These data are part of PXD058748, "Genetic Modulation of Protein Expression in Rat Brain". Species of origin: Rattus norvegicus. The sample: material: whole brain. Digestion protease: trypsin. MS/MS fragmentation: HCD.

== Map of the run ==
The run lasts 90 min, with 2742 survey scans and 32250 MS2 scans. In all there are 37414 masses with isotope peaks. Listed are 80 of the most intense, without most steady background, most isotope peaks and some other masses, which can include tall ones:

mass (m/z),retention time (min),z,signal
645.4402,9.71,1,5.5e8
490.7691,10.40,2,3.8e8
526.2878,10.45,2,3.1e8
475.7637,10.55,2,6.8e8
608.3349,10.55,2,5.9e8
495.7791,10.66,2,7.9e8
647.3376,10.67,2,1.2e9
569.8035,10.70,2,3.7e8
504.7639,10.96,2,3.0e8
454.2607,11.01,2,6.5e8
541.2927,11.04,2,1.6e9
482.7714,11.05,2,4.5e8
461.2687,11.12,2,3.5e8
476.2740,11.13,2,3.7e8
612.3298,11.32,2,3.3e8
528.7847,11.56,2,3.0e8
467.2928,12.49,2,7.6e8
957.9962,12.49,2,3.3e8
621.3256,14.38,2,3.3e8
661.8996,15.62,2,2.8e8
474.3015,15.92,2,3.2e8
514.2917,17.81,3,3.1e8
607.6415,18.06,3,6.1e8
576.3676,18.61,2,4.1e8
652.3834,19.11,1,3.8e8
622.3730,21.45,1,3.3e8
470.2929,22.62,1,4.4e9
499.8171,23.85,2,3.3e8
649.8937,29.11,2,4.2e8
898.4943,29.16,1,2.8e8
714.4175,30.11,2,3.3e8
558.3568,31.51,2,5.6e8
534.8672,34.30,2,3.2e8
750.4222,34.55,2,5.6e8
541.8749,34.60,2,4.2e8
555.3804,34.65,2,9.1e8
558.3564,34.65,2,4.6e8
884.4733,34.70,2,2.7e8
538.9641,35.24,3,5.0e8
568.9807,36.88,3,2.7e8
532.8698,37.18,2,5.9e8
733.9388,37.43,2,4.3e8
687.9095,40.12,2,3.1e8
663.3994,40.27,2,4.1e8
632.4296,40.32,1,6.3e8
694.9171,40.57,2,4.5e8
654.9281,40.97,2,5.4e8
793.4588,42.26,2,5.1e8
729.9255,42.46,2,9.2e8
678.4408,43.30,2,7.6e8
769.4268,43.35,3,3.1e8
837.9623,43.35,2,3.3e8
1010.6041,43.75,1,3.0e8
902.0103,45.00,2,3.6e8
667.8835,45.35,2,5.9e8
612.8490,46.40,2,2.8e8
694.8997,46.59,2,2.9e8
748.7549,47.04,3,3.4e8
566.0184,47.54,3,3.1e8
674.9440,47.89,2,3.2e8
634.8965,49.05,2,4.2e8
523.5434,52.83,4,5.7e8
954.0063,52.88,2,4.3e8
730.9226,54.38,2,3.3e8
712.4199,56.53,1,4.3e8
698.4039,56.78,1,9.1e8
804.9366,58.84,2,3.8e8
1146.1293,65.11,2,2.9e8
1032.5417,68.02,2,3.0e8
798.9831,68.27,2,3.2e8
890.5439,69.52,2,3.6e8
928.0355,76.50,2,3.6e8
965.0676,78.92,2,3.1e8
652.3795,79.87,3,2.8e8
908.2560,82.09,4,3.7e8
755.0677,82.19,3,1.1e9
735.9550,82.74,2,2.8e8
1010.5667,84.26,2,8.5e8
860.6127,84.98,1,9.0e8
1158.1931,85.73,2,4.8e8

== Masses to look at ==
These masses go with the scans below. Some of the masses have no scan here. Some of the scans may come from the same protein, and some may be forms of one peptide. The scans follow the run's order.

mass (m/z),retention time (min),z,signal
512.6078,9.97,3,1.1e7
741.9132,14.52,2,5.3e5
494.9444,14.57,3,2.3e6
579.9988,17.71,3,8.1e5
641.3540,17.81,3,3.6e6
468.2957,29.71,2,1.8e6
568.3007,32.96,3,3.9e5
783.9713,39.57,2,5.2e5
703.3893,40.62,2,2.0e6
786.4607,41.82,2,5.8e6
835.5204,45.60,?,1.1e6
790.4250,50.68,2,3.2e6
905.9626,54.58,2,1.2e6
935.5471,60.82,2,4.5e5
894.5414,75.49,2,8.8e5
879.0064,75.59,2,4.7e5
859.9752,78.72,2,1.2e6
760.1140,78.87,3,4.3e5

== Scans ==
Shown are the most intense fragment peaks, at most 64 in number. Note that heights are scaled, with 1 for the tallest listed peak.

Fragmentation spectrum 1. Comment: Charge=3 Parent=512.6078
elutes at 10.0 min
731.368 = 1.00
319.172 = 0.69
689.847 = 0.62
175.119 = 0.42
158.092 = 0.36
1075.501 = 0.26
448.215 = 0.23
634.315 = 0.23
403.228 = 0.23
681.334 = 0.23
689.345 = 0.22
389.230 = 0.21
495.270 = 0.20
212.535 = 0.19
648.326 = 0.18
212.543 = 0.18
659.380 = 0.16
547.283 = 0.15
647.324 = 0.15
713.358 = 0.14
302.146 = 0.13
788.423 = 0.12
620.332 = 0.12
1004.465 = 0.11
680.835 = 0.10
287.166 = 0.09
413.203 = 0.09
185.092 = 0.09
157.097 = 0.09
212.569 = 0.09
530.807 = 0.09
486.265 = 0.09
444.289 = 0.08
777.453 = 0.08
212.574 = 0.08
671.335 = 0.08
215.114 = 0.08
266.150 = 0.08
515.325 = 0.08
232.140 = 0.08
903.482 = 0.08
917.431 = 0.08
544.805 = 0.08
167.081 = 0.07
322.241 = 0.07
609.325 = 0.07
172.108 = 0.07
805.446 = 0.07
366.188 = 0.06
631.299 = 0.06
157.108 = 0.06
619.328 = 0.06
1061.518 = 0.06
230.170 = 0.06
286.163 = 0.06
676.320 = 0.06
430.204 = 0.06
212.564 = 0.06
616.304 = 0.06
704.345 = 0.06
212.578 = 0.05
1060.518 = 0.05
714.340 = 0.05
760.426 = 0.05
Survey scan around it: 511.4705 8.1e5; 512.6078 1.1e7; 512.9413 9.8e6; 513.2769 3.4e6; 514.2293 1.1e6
Peptide: (+304.21)-RASGEPSVESGR [secure, 99%]
Assigned peaks:
731.368  y7
319.172  y3
175.119  y1
158.092  y1-NH3
1075.501  y11
448.215  y4
634.315  y6
403.228  b5 2+
495.270  b7 2+
659.380  b4-NH3
547.283  y5
713.358  y7-H2O
302.146  y3-NH3
788.423  b5-NH3
1004.465  y10
413.203  int(EPSV)
185.092  int(PS)
157.097  int(PS-CO)
486.265  b7-H2O 2+
777.453  a5
215.114  y2-NH3
515.325  b2-NH3
232.140  y2
917.431  y9
544.805  b8 2+
167.081  int(PS-H2O)
609.325  b9 2+
805.446  b5
366.188  y7 2+
157.108  y1-H2O
430.204  y4-H2O
616.304  y6-H2O
714.340  y7-NH3

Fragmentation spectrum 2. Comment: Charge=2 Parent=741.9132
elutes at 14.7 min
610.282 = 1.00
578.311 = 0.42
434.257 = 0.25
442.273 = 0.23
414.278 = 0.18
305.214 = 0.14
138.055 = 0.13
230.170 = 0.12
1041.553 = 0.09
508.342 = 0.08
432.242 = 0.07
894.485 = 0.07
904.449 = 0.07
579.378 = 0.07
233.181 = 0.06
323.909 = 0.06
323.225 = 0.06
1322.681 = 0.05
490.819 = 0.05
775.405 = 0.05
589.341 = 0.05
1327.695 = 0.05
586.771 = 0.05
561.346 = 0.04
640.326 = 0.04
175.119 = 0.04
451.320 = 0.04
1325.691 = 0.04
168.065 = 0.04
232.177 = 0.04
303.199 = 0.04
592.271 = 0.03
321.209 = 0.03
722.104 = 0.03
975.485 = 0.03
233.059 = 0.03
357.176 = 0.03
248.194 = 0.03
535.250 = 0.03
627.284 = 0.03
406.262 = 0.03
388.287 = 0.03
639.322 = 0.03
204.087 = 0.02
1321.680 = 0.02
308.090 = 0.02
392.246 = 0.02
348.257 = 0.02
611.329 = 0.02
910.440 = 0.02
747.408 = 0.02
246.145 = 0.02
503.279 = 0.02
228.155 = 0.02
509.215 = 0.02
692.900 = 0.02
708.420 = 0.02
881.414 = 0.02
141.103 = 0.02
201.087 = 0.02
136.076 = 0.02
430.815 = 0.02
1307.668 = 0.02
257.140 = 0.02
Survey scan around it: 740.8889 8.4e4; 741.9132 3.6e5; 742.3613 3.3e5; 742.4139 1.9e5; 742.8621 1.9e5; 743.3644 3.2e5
Peptide: (+304.21)-HFGEEAGK(+304.21) [secure, 99%]
Assigned peaks:
442.273  b1
414.278  a1
305.214  whole tag
1041.553  y7
508.342  y2
894.485  y6
904.449  b5
579.378  y3
775.405  b4
589.341  b2
561.346  a2
451.320  y1
975.485  b6
747.408  a4
708.420  y4

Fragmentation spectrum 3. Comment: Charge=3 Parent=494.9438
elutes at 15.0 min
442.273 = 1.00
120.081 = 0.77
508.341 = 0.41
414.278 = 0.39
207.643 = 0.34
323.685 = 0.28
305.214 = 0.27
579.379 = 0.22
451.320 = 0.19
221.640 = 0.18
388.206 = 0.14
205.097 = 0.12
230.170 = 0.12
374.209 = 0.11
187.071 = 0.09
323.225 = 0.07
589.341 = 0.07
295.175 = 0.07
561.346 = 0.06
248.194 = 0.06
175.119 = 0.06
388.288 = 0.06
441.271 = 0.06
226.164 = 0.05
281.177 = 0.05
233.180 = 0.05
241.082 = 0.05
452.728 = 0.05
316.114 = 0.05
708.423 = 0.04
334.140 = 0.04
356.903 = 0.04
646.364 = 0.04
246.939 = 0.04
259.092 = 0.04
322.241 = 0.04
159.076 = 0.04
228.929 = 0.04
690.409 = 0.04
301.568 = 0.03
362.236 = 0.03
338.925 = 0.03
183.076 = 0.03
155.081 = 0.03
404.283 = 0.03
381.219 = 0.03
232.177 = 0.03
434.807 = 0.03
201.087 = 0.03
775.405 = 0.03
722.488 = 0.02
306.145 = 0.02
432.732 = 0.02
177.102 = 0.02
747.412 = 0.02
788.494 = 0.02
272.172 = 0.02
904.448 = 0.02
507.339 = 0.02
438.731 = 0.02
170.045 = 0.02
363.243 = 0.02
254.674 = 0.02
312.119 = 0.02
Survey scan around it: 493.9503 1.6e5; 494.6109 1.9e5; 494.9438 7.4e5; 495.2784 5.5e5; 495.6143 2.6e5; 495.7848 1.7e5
Same neutral mass as scan 2, at another charge and at about the same time. Shared peaks include scan 2's b1, b2, b4, b5, y1, y2, y3 and y4.
Peptide: (+304.21)-HFGEEAGK(+304.21) [secure, 99%]
Assigned peaks:
442.273  b1
120.081  imm. F
508.341  y2
414.278  a1
323.685  b3 2+
305.214  whole tag
579.379  y3
451.320  y1
221.640  b1 2+
388.206  b4 2+
205.097  int(FG)
187.071  int(GE)
589.341  b2
295.175  b2 2+
561.346  a2
226.164  y1 2+
241.082  int(EE-H2O)
452.728  b5 2+
316.114  int(GEE)
708.423  y4
334.140  int(FGE)
646.364  b3
259.092  int(EE)
159.076  int(GE-CO)
690.409  y4-H2O
183.076  int(EA-H2O)
201.087  int(EA)
775.405  b4
177.102  int(FG-CO)
747.412  a4
904.448  b5
254.674  y2 2+

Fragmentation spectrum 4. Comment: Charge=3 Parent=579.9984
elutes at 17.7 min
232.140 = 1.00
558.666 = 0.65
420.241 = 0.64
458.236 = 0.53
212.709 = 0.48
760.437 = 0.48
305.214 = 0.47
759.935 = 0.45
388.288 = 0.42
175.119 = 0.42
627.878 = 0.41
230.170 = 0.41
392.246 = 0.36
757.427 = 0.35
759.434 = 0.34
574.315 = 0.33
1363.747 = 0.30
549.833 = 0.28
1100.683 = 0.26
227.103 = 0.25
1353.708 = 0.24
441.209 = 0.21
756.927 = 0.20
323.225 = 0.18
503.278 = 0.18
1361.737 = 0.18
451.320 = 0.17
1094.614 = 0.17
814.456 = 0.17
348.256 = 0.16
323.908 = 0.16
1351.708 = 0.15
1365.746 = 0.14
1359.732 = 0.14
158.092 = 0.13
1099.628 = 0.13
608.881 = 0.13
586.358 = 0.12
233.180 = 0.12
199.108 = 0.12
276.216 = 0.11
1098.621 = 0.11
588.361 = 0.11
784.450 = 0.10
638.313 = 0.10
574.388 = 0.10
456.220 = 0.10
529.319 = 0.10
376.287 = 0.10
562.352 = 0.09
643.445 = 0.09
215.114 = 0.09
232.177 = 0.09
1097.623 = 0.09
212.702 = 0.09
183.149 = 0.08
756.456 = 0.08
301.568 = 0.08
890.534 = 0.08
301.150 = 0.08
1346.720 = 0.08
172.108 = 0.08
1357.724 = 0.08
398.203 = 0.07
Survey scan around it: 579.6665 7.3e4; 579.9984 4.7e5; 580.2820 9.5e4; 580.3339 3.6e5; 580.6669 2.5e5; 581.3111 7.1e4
Peptide: (+304.21)-DM(+15.99)APLK(+304.21)PEGR [secure, 99%]
Assigned peaks:
232.140  y2
558.666  precursor-CH4SO 3+
420.241  b1
458.236  y4
305.214  whole tag
175.119  y1
392.246  a1
574.315  b3-CH4SO
1100.683  y7
441.209  y4-NH3
503.278  b2-CH4SO
158.092  y1-NH3
586.358  y8 2+
784.450  b5-CH4SO
638.313  b3
643.445  int(PLK(+304.21))
215.114  y2-NH3
890.534  y5

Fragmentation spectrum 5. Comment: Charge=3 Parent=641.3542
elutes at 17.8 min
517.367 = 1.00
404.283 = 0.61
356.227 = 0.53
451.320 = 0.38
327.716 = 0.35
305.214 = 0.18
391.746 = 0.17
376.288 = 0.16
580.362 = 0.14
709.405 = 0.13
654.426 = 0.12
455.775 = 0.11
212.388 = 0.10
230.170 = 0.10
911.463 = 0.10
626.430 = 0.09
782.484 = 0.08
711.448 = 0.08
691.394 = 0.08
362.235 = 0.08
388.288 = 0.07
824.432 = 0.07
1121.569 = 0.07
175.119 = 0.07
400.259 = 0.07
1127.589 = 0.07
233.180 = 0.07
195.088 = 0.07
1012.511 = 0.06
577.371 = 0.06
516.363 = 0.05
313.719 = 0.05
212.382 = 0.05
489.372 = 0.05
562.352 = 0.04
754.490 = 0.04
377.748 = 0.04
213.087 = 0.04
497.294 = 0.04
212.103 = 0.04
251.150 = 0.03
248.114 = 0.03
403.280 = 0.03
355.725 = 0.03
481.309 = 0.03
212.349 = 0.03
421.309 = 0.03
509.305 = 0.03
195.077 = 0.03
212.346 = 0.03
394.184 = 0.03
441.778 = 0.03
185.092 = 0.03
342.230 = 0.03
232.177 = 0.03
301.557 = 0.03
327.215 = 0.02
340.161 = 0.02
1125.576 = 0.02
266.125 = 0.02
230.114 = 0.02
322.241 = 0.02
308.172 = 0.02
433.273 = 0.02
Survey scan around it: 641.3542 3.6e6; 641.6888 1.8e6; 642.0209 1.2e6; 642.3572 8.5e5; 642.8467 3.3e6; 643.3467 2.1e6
Peptide: (+304.21)-VLHGAQTSDEEK(+304.21) [secure, 99%]
Assigned peaks:
517.367  b2
404.283  b1
356.227  b4 2+
451.320  y1
327.716  b3 2+
305.214  whole tag
391.746  b5 2+
376.288  a1
580.362  y2
709.405  y3
654.426  b3
455.775  b6 2+
911.463  y5
626.430  a3
782.484  b5
711.448  b4
691.394  y3-H2O
824.432  y4
195.088  int(HG)
1012.511  y6
489.372  a2
562.352  y2-H2O
754.490  a5
497.294  b7-H2O 2+
212.103  int(QT-H2O)
251.150  int(LH)
394.184  int(HGAQ)
266.125  int(HGA)
230.114  int(QT)
308.172  int(LHG)

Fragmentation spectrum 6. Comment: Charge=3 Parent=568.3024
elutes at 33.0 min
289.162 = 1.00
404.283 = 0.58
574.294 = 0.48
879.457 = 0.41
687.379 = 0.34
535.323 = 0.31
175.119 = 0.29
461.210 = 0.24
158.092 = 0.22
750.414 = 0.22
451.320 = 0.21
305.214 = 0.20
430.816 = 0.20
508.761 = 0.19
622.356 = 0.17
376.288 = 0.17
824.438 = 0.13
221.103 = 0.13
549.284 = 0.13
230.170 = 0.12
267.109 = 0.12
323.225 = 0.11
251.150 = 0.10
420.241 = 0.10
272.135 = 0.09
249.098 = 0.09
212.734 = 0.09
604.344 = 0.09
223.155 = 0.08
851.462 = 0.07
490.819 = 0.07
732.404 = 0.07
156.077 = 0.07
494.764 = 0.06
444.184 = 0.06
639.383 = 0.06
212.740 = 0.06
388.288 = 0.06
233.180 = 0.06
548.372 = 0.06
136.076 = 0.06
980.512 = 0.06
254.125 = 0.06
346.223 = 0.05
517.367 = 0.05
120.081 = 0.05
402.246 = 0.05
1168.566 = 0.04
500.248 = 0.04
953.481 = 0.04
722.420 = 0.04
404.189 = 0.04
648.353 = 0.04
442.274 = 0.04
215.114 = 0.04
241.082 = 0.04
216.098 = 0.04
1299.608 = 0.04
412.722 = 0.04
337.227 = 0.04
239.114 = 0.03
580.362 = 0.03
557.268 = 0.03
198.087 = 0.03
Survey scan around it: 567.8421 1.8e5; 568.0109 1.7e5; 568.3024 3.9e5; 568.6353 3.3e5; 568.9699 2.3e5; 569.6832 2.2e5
Peptide: (+304.21)-VMSQEHLLGDGGR [secure, 99%]
Assigned peaks:
289.162  y3
404.283  b1
574.294  y6
879.457  b5
687.379  y7
535.323  b2
175.119  y1
461.210  y5
158.092  y1-NH3
750.414  b4
305.214  whole tag
508.761  b6 2+
622.356  b3
376.288  a1
824.438  y8
267.109  int(EH)
251.150  int(HL)
272.135  y3-NH3
249.098  int(EH-H2O)
604.344  b3-H2O
223.155  int(HL-CO)
851.462  a5
732.404  b4-H2O
444.184  y5-NH3
1168.566  y11
500.248  b6-NH3 2+
953.481  y9
722.420  a4
404.189  y4
215.114  y2-NH3
216.098  int(SQ)
1299.608  y12
412.722  y8 2+
239.114  int(EH-CO)
557.268  y6-NH3
198.087  int(SQ-H2O)

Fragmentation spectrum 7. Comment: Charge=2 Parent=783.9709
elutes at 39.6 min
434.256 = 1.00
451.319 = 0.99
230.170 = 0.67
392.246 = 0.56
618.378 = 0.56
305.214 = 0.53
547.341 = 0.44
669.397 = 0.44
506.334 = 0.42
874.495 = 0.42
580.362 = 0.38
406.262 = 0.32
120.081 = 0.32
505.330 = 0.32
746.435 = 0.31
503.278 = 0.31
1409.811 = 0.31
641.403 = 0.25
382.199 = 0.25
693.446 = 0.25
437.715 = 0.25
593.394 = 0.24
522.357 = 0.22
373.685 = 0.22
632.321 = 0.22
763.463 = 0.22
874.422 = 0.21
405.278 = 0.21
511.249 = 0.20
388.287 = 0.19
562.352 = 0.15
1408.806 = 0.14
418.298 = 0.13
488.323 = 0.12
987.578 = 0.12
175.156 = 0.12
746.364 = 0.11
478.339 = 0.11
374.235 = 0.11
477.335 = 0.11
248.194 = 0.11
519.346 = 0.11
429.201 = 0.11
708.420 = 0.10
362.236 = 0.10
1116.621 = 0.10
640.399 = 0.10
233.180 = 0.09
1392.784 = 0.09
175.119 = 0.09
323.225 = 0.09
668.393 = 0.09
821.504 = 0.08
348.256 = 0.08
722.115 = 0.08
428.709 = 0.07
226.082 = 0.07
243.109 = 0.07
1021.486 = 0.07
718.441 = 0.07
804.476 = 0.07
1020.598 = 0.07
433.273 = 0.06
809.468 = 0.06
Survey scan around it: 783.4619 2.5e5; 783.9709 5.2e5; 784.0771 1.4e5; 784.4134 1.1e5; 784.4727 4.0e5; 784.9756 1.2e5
Peptide: (+304.21)-ELAAGQIEK(+304.21) [secure, 99%]
Assigned peaks:
434.256  b1
451.319  y1
618.378  b3
305.214  whole tag
547.341  b2
874.495  b6
580.362  y2
406.262  a1
746.435  b5
693.446  y3
562.352  y2-H2O
987.578  b7
519.346  a2
1116.621  b8
821.504  y4
718.441  a5
804.476  y4-NH3
1020.598  y7

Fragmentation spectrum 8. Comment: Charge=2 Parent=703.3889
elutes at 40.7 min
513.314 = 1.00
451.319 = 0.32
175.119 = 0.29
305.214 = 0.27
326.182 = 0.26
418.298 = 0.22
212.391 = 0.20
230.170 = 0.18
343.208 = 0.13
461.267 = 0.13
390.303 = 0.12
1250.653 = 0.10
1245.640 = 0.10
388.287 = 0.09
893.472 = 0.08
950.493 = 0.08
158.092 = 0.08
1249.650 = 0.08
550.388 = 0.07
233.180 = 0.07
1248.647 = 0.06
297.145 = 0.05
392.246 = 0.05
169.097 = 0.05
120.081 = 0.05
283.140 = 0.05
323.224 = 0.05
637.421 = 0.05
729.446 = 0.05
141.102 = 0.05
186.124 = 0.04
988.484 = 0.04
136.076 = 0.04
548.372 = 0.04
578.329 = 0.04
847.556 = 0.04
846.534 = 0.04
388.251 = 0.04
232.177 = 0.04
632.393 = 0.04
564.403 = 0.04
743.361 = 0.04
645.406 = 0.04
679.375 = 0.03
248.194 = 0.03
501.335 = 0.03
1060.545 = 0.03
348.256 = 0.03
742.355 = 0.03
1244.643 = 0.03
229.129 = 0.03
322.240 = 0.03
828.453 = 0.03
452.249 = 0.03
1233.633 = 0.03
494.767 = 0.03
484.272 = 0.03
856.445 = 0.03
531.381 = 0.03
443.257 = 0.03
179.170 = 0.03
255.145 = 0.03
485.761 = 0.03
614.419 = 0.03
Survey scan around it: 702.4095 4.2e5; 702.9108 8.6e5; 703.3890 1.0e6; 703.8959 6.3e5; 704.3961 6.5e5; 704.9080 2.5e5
Peptide: (+304.21)-IC(+57.02)TVDGIPAR [probable, 90%]
Assigned peaks:
513.314  y5
175.119  y1
305.214  whole tag
326.182  y3-NH3
418.298  b1
343.208  y3
390.303  a1
893.472  b5
950.493  b6
158.092  y1-NH3
169.097  int(PA)
141.102  int(PA-CO)
988.484  y9
578.329  b2
679.375  b3
229.129  y2-NH3
828.453  y8

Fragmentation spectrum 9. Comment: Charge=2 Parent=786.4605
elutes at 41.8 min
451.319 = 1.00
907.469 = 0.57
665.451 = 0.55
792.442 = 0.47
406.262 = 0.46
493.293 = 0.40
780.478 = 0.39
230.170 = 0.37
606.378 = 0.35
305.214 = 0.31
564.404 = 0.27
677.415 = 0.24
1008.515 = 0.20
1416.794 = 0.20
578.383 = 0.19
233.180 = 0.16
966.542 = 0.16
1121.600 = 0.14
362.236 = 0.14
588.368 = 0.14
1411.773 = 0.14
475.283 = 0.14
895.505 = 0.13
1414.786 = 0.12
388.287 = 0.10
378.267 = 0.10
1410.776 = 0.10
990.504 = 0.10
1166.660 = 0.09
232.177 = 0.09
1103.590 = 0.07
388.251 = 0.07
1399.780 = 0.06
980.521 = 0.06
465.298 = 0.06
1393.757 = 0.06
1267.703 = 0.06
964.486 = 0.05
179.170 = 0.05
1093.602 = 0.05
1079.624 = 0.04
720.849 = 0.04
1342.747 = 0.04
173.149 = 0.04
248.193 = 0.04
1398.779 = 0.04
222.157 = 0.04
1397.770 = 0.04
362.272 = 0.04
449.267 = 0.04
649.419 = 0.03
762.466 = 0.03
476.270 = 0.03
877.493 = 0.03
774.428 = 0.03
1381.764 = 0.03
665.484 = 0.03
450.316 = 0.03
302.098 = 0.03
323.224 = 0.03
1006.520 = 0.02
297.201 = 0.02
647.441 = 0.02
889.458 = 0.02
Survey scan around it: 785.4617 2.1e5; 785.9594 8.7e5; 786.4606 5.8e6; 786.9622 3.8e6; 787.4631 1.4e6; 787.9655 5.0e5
Peptide: (+304.21)-TSLADDTLK(+304.21) [secure, 99%]
Assigned peaks:
451.319  y1
907.469  b6
665.451  y3
792.442  b5
406.262  b1
493.293  b2
780.478  y4
606.378  b3
305.214  whole tag
564.404  y2
677.415  b4
1008.515  b7
578.383  a3
966.542  y6
1121.600  b8
588.368  b3-H2O
475.283  b2-H2O
895.505  y5
378.267  a1
990.504  b7-H2O
1166.660  y8
1103.590  b8-H2O
980.521  a7
465.298  a2
1093.602  a8
1079.624  y7
649.419  a4
762.466  y4-H2O
877.493  y5-H2O
774.428  b5-H2O
302.098  int(ADD)
647.441  y3-H2O
889.458  b6-H2O

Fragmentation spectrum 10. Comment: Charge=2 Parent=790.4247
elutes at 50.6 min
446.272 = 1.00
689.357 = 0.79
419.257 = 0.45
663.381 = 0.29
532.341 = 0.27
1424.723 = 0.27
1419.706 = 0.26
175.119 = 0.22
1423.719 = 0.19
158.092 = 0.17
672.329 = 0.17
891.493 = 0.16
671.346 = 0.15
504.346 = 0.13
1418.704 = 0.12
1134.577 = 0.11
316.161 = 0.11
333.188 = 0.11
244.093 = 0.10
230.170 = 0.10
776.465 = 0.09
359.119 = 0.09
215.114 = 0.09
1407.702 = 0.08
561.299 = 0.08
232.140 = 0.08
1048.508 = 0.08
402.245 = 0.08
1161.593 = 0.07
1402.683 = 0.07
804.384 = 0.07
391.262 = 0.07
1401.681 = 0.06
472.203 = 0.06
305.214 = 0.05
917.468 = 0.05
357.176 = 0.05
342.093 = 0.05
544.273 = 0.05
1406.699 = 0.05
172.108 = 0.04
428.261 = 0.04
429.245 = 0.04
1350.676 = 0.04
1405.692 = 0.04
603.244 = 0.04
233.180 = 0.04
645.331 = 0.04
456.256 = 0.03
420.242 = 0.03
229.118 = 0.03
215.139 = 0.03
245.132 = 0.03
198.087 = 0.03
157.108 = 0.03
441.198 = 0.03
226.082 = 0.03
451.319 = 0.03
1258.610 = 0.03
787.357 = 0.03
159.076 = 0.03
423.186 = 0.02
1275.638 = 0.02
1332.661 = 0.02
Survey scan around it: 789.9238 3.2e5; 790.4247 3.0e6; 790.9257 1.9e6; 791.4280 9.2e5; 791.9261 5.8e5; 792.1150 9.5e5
Peptide: (+304.21)-NIMLDQDITGR [secure, 99%]
Assigned peaks:
446.272  y4
689.357  y6
419.257  b1
663.381  b3
532.341  b2
175.119  y1
158.092  y1-NH3
672.329  y6-NH3
891.493  b5
671.346  y6-H2O
504.346  a2
1134.577  b7
316.161  y3-NH3
333.188  y3
244.093  int(DQ)
776.465  b4
359.119  int(DQD)
215.114  y2-NH3
561.299  y5
232.140  y2
1048.508  y9
1161.593  y10
804.384  y7
391.262  a1
472.203  int(LDQD)
305.214  whole tag
917.468  y8
357.176  int(LDQ)
544.273  y5-NH3
428.261  y4-H2O
429.245  y4-NH3
229.118  int(LD)
215.139  int(IT)
245.132  int(IM)
157.108  y1-H2O
787.357  y7-NH3
159.076  int(TG)

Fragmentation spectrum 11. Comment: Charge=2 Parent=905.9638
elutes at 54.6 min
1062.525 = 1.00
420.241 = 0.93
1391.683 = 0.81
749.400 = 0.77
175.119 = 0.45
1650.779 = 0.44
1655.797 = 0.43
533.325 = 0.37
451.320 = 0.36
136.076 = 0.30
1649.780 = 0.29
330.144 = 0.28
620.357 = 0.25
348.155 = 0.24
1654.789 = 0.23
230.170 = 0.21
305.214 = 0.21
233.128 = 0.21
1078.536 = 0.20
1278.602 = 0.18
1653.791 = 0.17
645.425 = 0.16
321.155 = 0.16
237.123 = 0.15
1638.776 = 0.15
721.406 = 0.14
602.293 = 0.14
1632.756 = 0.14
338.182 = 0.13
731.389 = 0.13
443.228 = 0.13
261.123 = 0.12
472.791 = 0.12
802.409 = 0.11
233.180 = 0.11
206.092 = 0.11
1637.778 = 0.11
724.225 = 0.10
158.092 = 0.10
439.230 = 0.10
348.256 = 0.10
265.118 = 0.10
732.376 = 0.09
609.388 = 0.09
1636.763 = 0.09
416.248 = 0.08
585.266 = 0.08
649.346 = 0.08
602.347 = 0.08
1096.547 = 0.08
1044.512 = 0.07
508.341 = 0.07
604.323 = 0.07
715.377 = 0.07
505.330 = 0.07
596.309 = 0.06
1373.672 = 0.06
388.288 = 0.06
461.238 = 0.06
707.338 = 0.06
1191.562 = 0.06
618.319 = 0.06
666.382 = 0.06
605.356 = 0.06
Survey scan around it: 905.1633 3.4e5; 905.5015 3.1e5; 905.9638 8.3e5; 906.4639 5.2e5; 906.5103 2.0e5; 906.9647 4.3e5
Peptide: (+304.21)-DLSEPYSIYTYR [secure, 99%]
Assigned peaks:
1062.525  y8
420.241  b1
1391.683  y11
749.400  b4
175.119  y1
533.325  b2
136.076  imm. Y
330.144  int(PYS-H2O)
620.357  b3
348.155  int(PYS)
305.214  whole tag
233.128  int(PY-CO)
1078.536  b7-H2O
1278.602  y10
321.155  y2-NH3
237.123  int(YT-CO)
721.406  a4
602.293  y4
338.182  y2
731.389  b4-H2O
261.123  int(PY)
802.409  y6
158.092  y1-NH3
439.230  y3
265.118  int(YT)
585.266  y4-NH3
602.347  b3-H2O
1096.547  b7
1044.512  y8-H2O
715.377  y5
505.330  a2
1373.672  y11-H2O
461.238  int(PYSI)
1191.562  y9

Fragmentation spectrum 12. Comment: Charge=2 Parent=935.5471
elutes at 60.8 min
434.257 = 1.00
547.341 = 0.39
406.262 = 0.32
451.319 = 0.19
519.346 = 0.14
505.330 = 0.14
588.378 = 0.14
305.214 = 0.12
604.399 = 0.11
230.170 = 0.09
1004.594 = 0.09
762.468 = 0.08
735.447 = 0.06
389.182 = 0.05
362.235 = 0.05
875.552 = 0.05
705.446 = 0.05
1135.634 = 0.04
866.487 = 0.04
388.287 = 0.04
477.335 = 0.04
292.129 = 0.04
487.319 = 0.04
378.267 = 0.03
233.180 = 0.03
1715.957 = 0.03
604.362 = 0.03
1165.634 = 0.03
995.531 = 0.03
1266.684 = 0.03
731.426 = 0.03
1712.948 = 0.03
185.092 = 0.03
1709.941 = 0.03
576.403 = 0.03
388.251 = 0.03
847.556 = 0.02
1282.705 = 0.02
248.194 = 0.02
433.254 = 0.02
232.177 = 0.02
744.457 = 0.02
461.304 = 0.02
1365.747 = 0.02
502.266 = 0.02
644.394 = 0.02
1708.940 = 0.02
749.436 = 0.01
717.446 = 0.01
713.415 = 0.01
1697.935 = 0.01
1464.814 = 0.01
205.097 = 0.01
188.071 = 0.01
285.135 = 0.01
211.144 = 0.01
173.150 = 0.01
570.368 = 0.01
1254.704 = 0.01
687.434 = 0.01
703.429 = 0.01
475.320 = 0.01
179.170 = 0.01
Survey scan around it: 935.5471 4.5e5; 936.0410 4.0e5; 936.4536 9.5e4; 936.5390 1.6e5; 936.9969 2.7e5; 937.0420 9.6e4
Peptide: (+304.21)-TVVTGIEMFHK(+304.21) [probable, 90%]
Assigned peaks:
406.262  b1
451.319  y1
505.330  b2
588.378  y2
305.214  whole tag
604.399  b3
1004.594  b7
762.468  b5
735.447  y3
875.552  b6
705.446  b4
1135.634  b8
866.487  y4
477.335  a2
487.319  b2-H2O
378.267  a1
1165.634  y7
995.531  y5
1266.684  y8
576.403  a3
847.556  a6
1282.705  b9
744.457  b5-H2O
1365.747  y9
1464.814  y10
570.368  y2-H2O
1254.704  a9
687.434  b4-H2O

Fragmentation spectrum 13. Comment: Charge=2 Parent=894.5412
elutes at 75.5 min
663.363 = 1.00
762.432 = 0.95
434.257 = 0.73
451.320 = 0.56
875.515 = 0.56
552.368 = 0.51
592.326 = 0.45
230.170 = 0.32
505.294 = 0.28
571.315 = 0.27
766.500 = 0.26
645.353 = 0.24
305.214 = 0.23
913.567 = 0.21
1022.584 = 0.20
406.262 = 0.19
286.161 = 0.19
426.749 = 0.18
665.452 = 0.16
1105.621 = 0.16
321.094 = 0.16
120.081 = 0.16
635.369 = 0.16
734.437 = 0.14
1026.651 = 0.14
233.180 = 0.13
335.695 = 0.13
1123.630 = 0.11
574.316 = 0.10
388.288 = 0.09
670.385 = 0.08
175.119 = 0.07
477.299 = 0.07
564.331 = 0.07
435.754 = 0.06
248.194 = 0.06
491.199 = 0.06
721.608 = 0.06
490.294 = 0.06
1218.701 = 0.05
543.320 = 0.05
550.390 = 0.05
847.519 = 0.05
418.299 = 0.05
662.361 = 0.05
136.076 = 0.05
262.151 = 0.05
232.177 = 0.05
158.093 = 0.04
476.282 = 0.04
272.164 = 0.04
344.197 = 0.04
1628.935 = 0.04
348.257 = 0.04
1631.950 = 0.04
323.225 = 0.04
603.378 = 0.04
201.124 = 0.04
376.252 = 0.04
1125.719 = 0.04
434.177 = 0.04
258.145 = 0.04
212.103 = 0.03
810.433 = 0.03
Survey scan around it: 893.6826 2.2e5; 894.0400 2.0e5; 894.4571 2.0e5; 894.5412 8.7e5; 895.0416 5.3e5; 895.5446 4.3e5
Peptide: (+304.21)-EASAVLFTITK(+304.21) [secure, 99%]
Assigned peaks:
663.363  b4
762.432  b5
434.257  b1
451.320  y1
875.515  b6
552.368  y2
592.326  b3
505.294  b2
766.500  y4
645.353  b4-H2O
305.214  whole tag
913.567  y5
1022.584  b7
406.262  a1
665.452  y3
1105.621  b8-H2O
120.081  imm. F
635.369  a4
734.437  a5
1026.651  y6
1123.630  b8
574.316  b3-H2O
477.299  a2
564.331  a3
1218.701  b9-H2O
847.519  a6
1125.719  y7
258.145  int(SAV)

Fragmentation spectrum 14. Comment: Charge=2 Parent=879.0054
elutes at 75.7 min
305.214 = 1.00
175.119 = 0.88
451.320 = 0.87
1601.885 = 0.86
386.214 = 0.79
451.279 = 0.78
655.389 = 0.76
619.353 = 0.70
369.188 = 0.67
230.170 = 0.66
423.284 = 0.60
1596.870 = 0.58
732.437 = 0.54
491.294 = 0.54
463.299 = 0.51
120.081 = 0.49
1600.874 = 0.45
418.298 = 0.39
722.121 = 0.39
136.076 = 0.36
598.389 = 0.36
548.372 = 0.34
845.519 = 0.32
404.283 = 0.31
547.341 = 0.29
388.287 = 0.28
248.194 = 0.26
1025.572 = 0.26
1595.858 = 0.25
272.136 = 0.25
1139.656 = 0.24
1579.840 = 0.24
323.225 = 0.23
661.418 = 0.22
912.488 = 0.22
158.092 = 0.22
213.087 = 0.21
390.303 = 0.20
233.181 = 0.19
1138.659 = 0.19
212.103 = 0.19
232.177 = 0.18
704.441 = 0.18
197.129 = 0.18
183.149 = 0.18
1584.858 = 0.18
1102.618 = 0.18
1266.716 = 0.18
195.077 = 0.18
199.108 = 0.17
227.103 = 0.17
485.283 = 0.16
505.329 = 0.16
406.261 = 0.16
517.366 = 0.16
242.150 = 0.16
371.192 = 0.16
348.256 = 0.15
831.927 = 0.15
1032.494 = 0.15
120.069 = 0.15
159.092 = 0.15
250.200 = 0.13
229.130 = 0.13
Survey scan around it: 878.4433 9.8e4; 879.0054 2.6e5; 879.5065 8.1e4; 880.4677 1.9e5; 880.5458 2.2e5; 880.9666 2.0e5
Peptide: (+304.21)-WQLIQEAVVPNR [secure, 99%]
Assigned peaks:
305.214  whole tag
175.119  y1
386.214  y3
655.389  y6
619.353  b2
369.188  y3-NH3
732.437  b3
491.294  b1
463.299  a1
845.519  b4
1025.572  y9
272.136  y2-NH3
1139.656  y10 iso1
912.488  y8
158.092  y1-NH3
1138.659  y10
704.441  a3
1102.618  b6
1266.716  y11
485.283  y4
371.192  int(IQE)
159.092  imm. W

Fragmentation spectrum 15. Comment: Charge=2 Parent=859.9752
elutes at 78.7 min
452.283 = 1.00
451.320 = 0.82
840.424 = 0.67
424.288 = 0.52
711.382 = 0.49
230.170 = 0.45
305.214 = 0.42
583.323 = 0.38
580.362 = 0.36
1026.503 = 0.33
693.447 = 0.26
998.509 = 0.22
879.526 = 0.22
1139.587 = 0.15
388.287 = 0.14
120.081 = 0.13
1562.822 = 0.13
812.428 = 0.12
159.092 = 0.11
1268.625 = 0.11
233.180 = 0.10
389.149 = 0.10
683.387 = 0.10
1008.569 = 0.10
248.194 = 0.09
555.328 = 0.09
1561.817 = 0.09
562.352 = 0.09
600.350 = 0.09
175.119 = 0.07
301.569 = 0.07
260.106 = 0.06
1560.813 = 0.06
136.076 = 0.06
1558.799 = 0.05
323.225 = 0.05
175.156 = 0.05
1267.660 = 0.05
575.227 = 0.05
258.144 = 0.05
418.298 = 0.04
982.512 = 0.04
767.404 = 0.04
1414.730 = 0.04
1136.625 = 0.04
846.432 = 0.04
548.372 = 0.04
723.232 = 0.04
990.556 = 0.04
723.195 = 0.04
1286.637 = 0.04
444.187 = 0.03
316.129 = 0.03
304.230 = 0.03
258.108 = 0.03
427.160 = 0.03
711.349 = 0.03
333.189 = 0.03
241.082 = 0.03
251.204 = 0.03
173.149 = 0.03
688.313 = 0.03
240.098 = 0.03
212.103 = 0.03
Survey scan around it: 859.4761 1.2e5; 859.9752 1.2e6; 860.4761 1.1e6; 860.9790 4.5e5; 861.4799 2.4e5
Peptide: (+304.21)-FMQEWLEK(+304.21) [secure, 99%]
Assigned peaks:
452.283  b1
451.320  y1
840.424  b4
424.288  a1
711.382  b3
305.214  whole tag
583.323  b2
580.362  y2
1026.503  b5
693.447  y3
998.509  a5
879.526  y4
1139.587  b6
120.081  imm. F
812.428  a4
159.092  imm. W
1268.625  b7
389.149  int(MQE)
683.387  a3
1008.569  y5
555.328  a2
562.352  y2-H2O
260.106  int(MQ)
1267.660  y7
575.227  int(MQEW)
1136.625  y6
990.556  y5-H2O
444.187  int(QEW)
316.129  int(EW)
258.108  int(QE)
240.098  int(QE-H2O)

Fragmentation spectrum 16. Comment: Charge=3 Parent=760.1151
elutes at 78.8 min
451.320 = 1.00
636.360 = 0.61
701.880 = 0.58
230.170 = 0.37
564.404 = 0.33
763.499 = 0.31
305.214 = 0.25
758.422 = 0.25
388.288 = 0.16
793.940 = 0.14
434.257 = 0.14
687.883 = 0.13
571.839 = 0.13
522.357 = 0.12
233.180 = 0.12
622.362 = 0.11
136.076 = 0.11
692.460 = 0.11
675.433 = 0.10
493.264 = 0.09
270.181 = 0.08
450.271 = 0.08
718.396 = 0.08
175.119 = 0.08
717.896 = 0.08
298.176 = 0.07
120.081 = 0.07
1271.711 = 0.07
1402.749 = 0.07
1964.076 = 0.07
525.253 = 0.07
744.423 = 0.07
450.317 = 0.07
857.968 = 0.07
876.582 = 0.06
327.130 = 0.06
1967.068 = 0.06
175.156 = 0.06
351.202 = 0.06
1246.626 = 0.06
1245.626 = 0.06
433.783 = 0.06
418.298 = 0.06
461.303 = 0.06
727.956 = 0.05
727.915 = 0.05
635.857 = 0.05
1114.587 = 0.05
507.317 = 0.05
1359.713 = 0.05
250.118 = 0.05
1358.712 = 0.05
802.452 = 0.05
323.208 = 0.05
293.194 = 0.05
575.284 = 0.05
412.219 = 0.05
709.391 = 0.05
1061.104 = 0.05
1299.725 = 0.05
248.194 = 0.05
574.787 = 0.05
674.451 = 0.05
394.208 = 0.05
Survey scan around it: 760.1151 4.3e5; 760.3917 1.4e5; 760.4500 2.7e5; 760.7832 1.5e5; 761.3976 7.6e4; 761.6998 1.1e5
Peptide: (+304.21)-EK(+304.21)FEEMIAQIK(+304.21) [secure, 99%]
Assigned peaks:
451.320  y1
636.360  b5 2+
701.880  b6 2+
564.404  y2
763.499  y4
305.214  whole tag
758.422  b7 2+
793.940  b8 2+
434.257  b1
571.839  b4 2+
692.460  y3
675.433  y3-NH3
120.081  imm. F
1271.711  b5
1402.749  b6
857.968  b9 2+
876.582  y5
433.783  b2 2+
507.317  b3 2+
674.451  y3-H2O

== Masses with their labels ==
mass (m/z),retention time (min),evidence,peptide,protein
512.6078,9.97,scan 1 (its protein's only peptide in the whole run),(+304.21)-RASGEPSVESGR,Dpysl2 (rests on one peptide)
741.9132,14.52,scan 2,(+304.21)-HFGEEAGK(+304.21),Daam1
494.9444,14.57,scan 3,(+304.21)-HFGEEAGK(+304.21),Daam1
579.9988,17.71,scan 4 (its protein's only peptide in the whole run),(+304.21)-DM(+15.99)APLK(+304.21)PEGR,Rab3 GTPase-activating protein catalytic subunit (A6IBW4) (rests on one peptide)
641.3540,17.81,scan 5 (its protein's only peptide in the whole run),(+304.21)-VLHGAQTSDEEK(+304.21),Slirp (rests on one peptide)
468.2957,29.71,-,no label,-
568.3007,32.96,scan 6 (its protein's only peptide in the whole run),(+304.21)-VMSQEHLLGDGGR,Shisa7 (rests on one peptide)
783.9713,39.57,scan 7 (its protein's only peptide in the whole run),(+304.21)-ELAAGQIEK(+304.21),Rbbp6 (rests on one peptide)
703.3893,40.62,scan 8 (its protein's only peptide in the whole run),(+304.21)-IC(+57.02)TVDGIPAR,Rras (rests on one peptide)
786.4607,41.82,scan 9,(+304.21)-TSLADDTLK(+304.21),Dst
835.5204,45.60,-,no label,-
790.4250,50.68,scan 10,(+304.21)-NIMLDQDITGR,Dst
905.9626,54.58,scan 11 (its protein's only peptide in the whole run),(+304.21)-DLSEPYSIYTYR,Naa30 (rests on one peptide)
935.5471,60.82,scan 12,(+304.21)-TVVTGIEMFHK(+304.21),Tufm
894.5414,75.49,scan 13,(+304.21)-EASAVLFTITK(+304.21),a variant or close relative of Rps6ka1
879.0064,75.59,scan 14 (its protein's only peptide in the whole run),(+304.21)-WQLIQEAVVPNR,Sorcs1 (rests on one peptide)
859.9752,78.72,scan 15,(+304.21)-FMQEWLEK(+304.21),Acyp1
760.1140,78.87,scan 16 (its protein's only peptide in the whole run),(+304.21)-EK(+304.21)FEEMIAQIK(+304.21),Cct5 (rests on one peptide)

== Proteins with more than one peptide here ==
- Scans 9 and 10: 2 peptides of Dystonin (Dst, A0A8I5ZQD4). These scans cover residues 4293-4303 and 6868-6876 of its 7701 residues.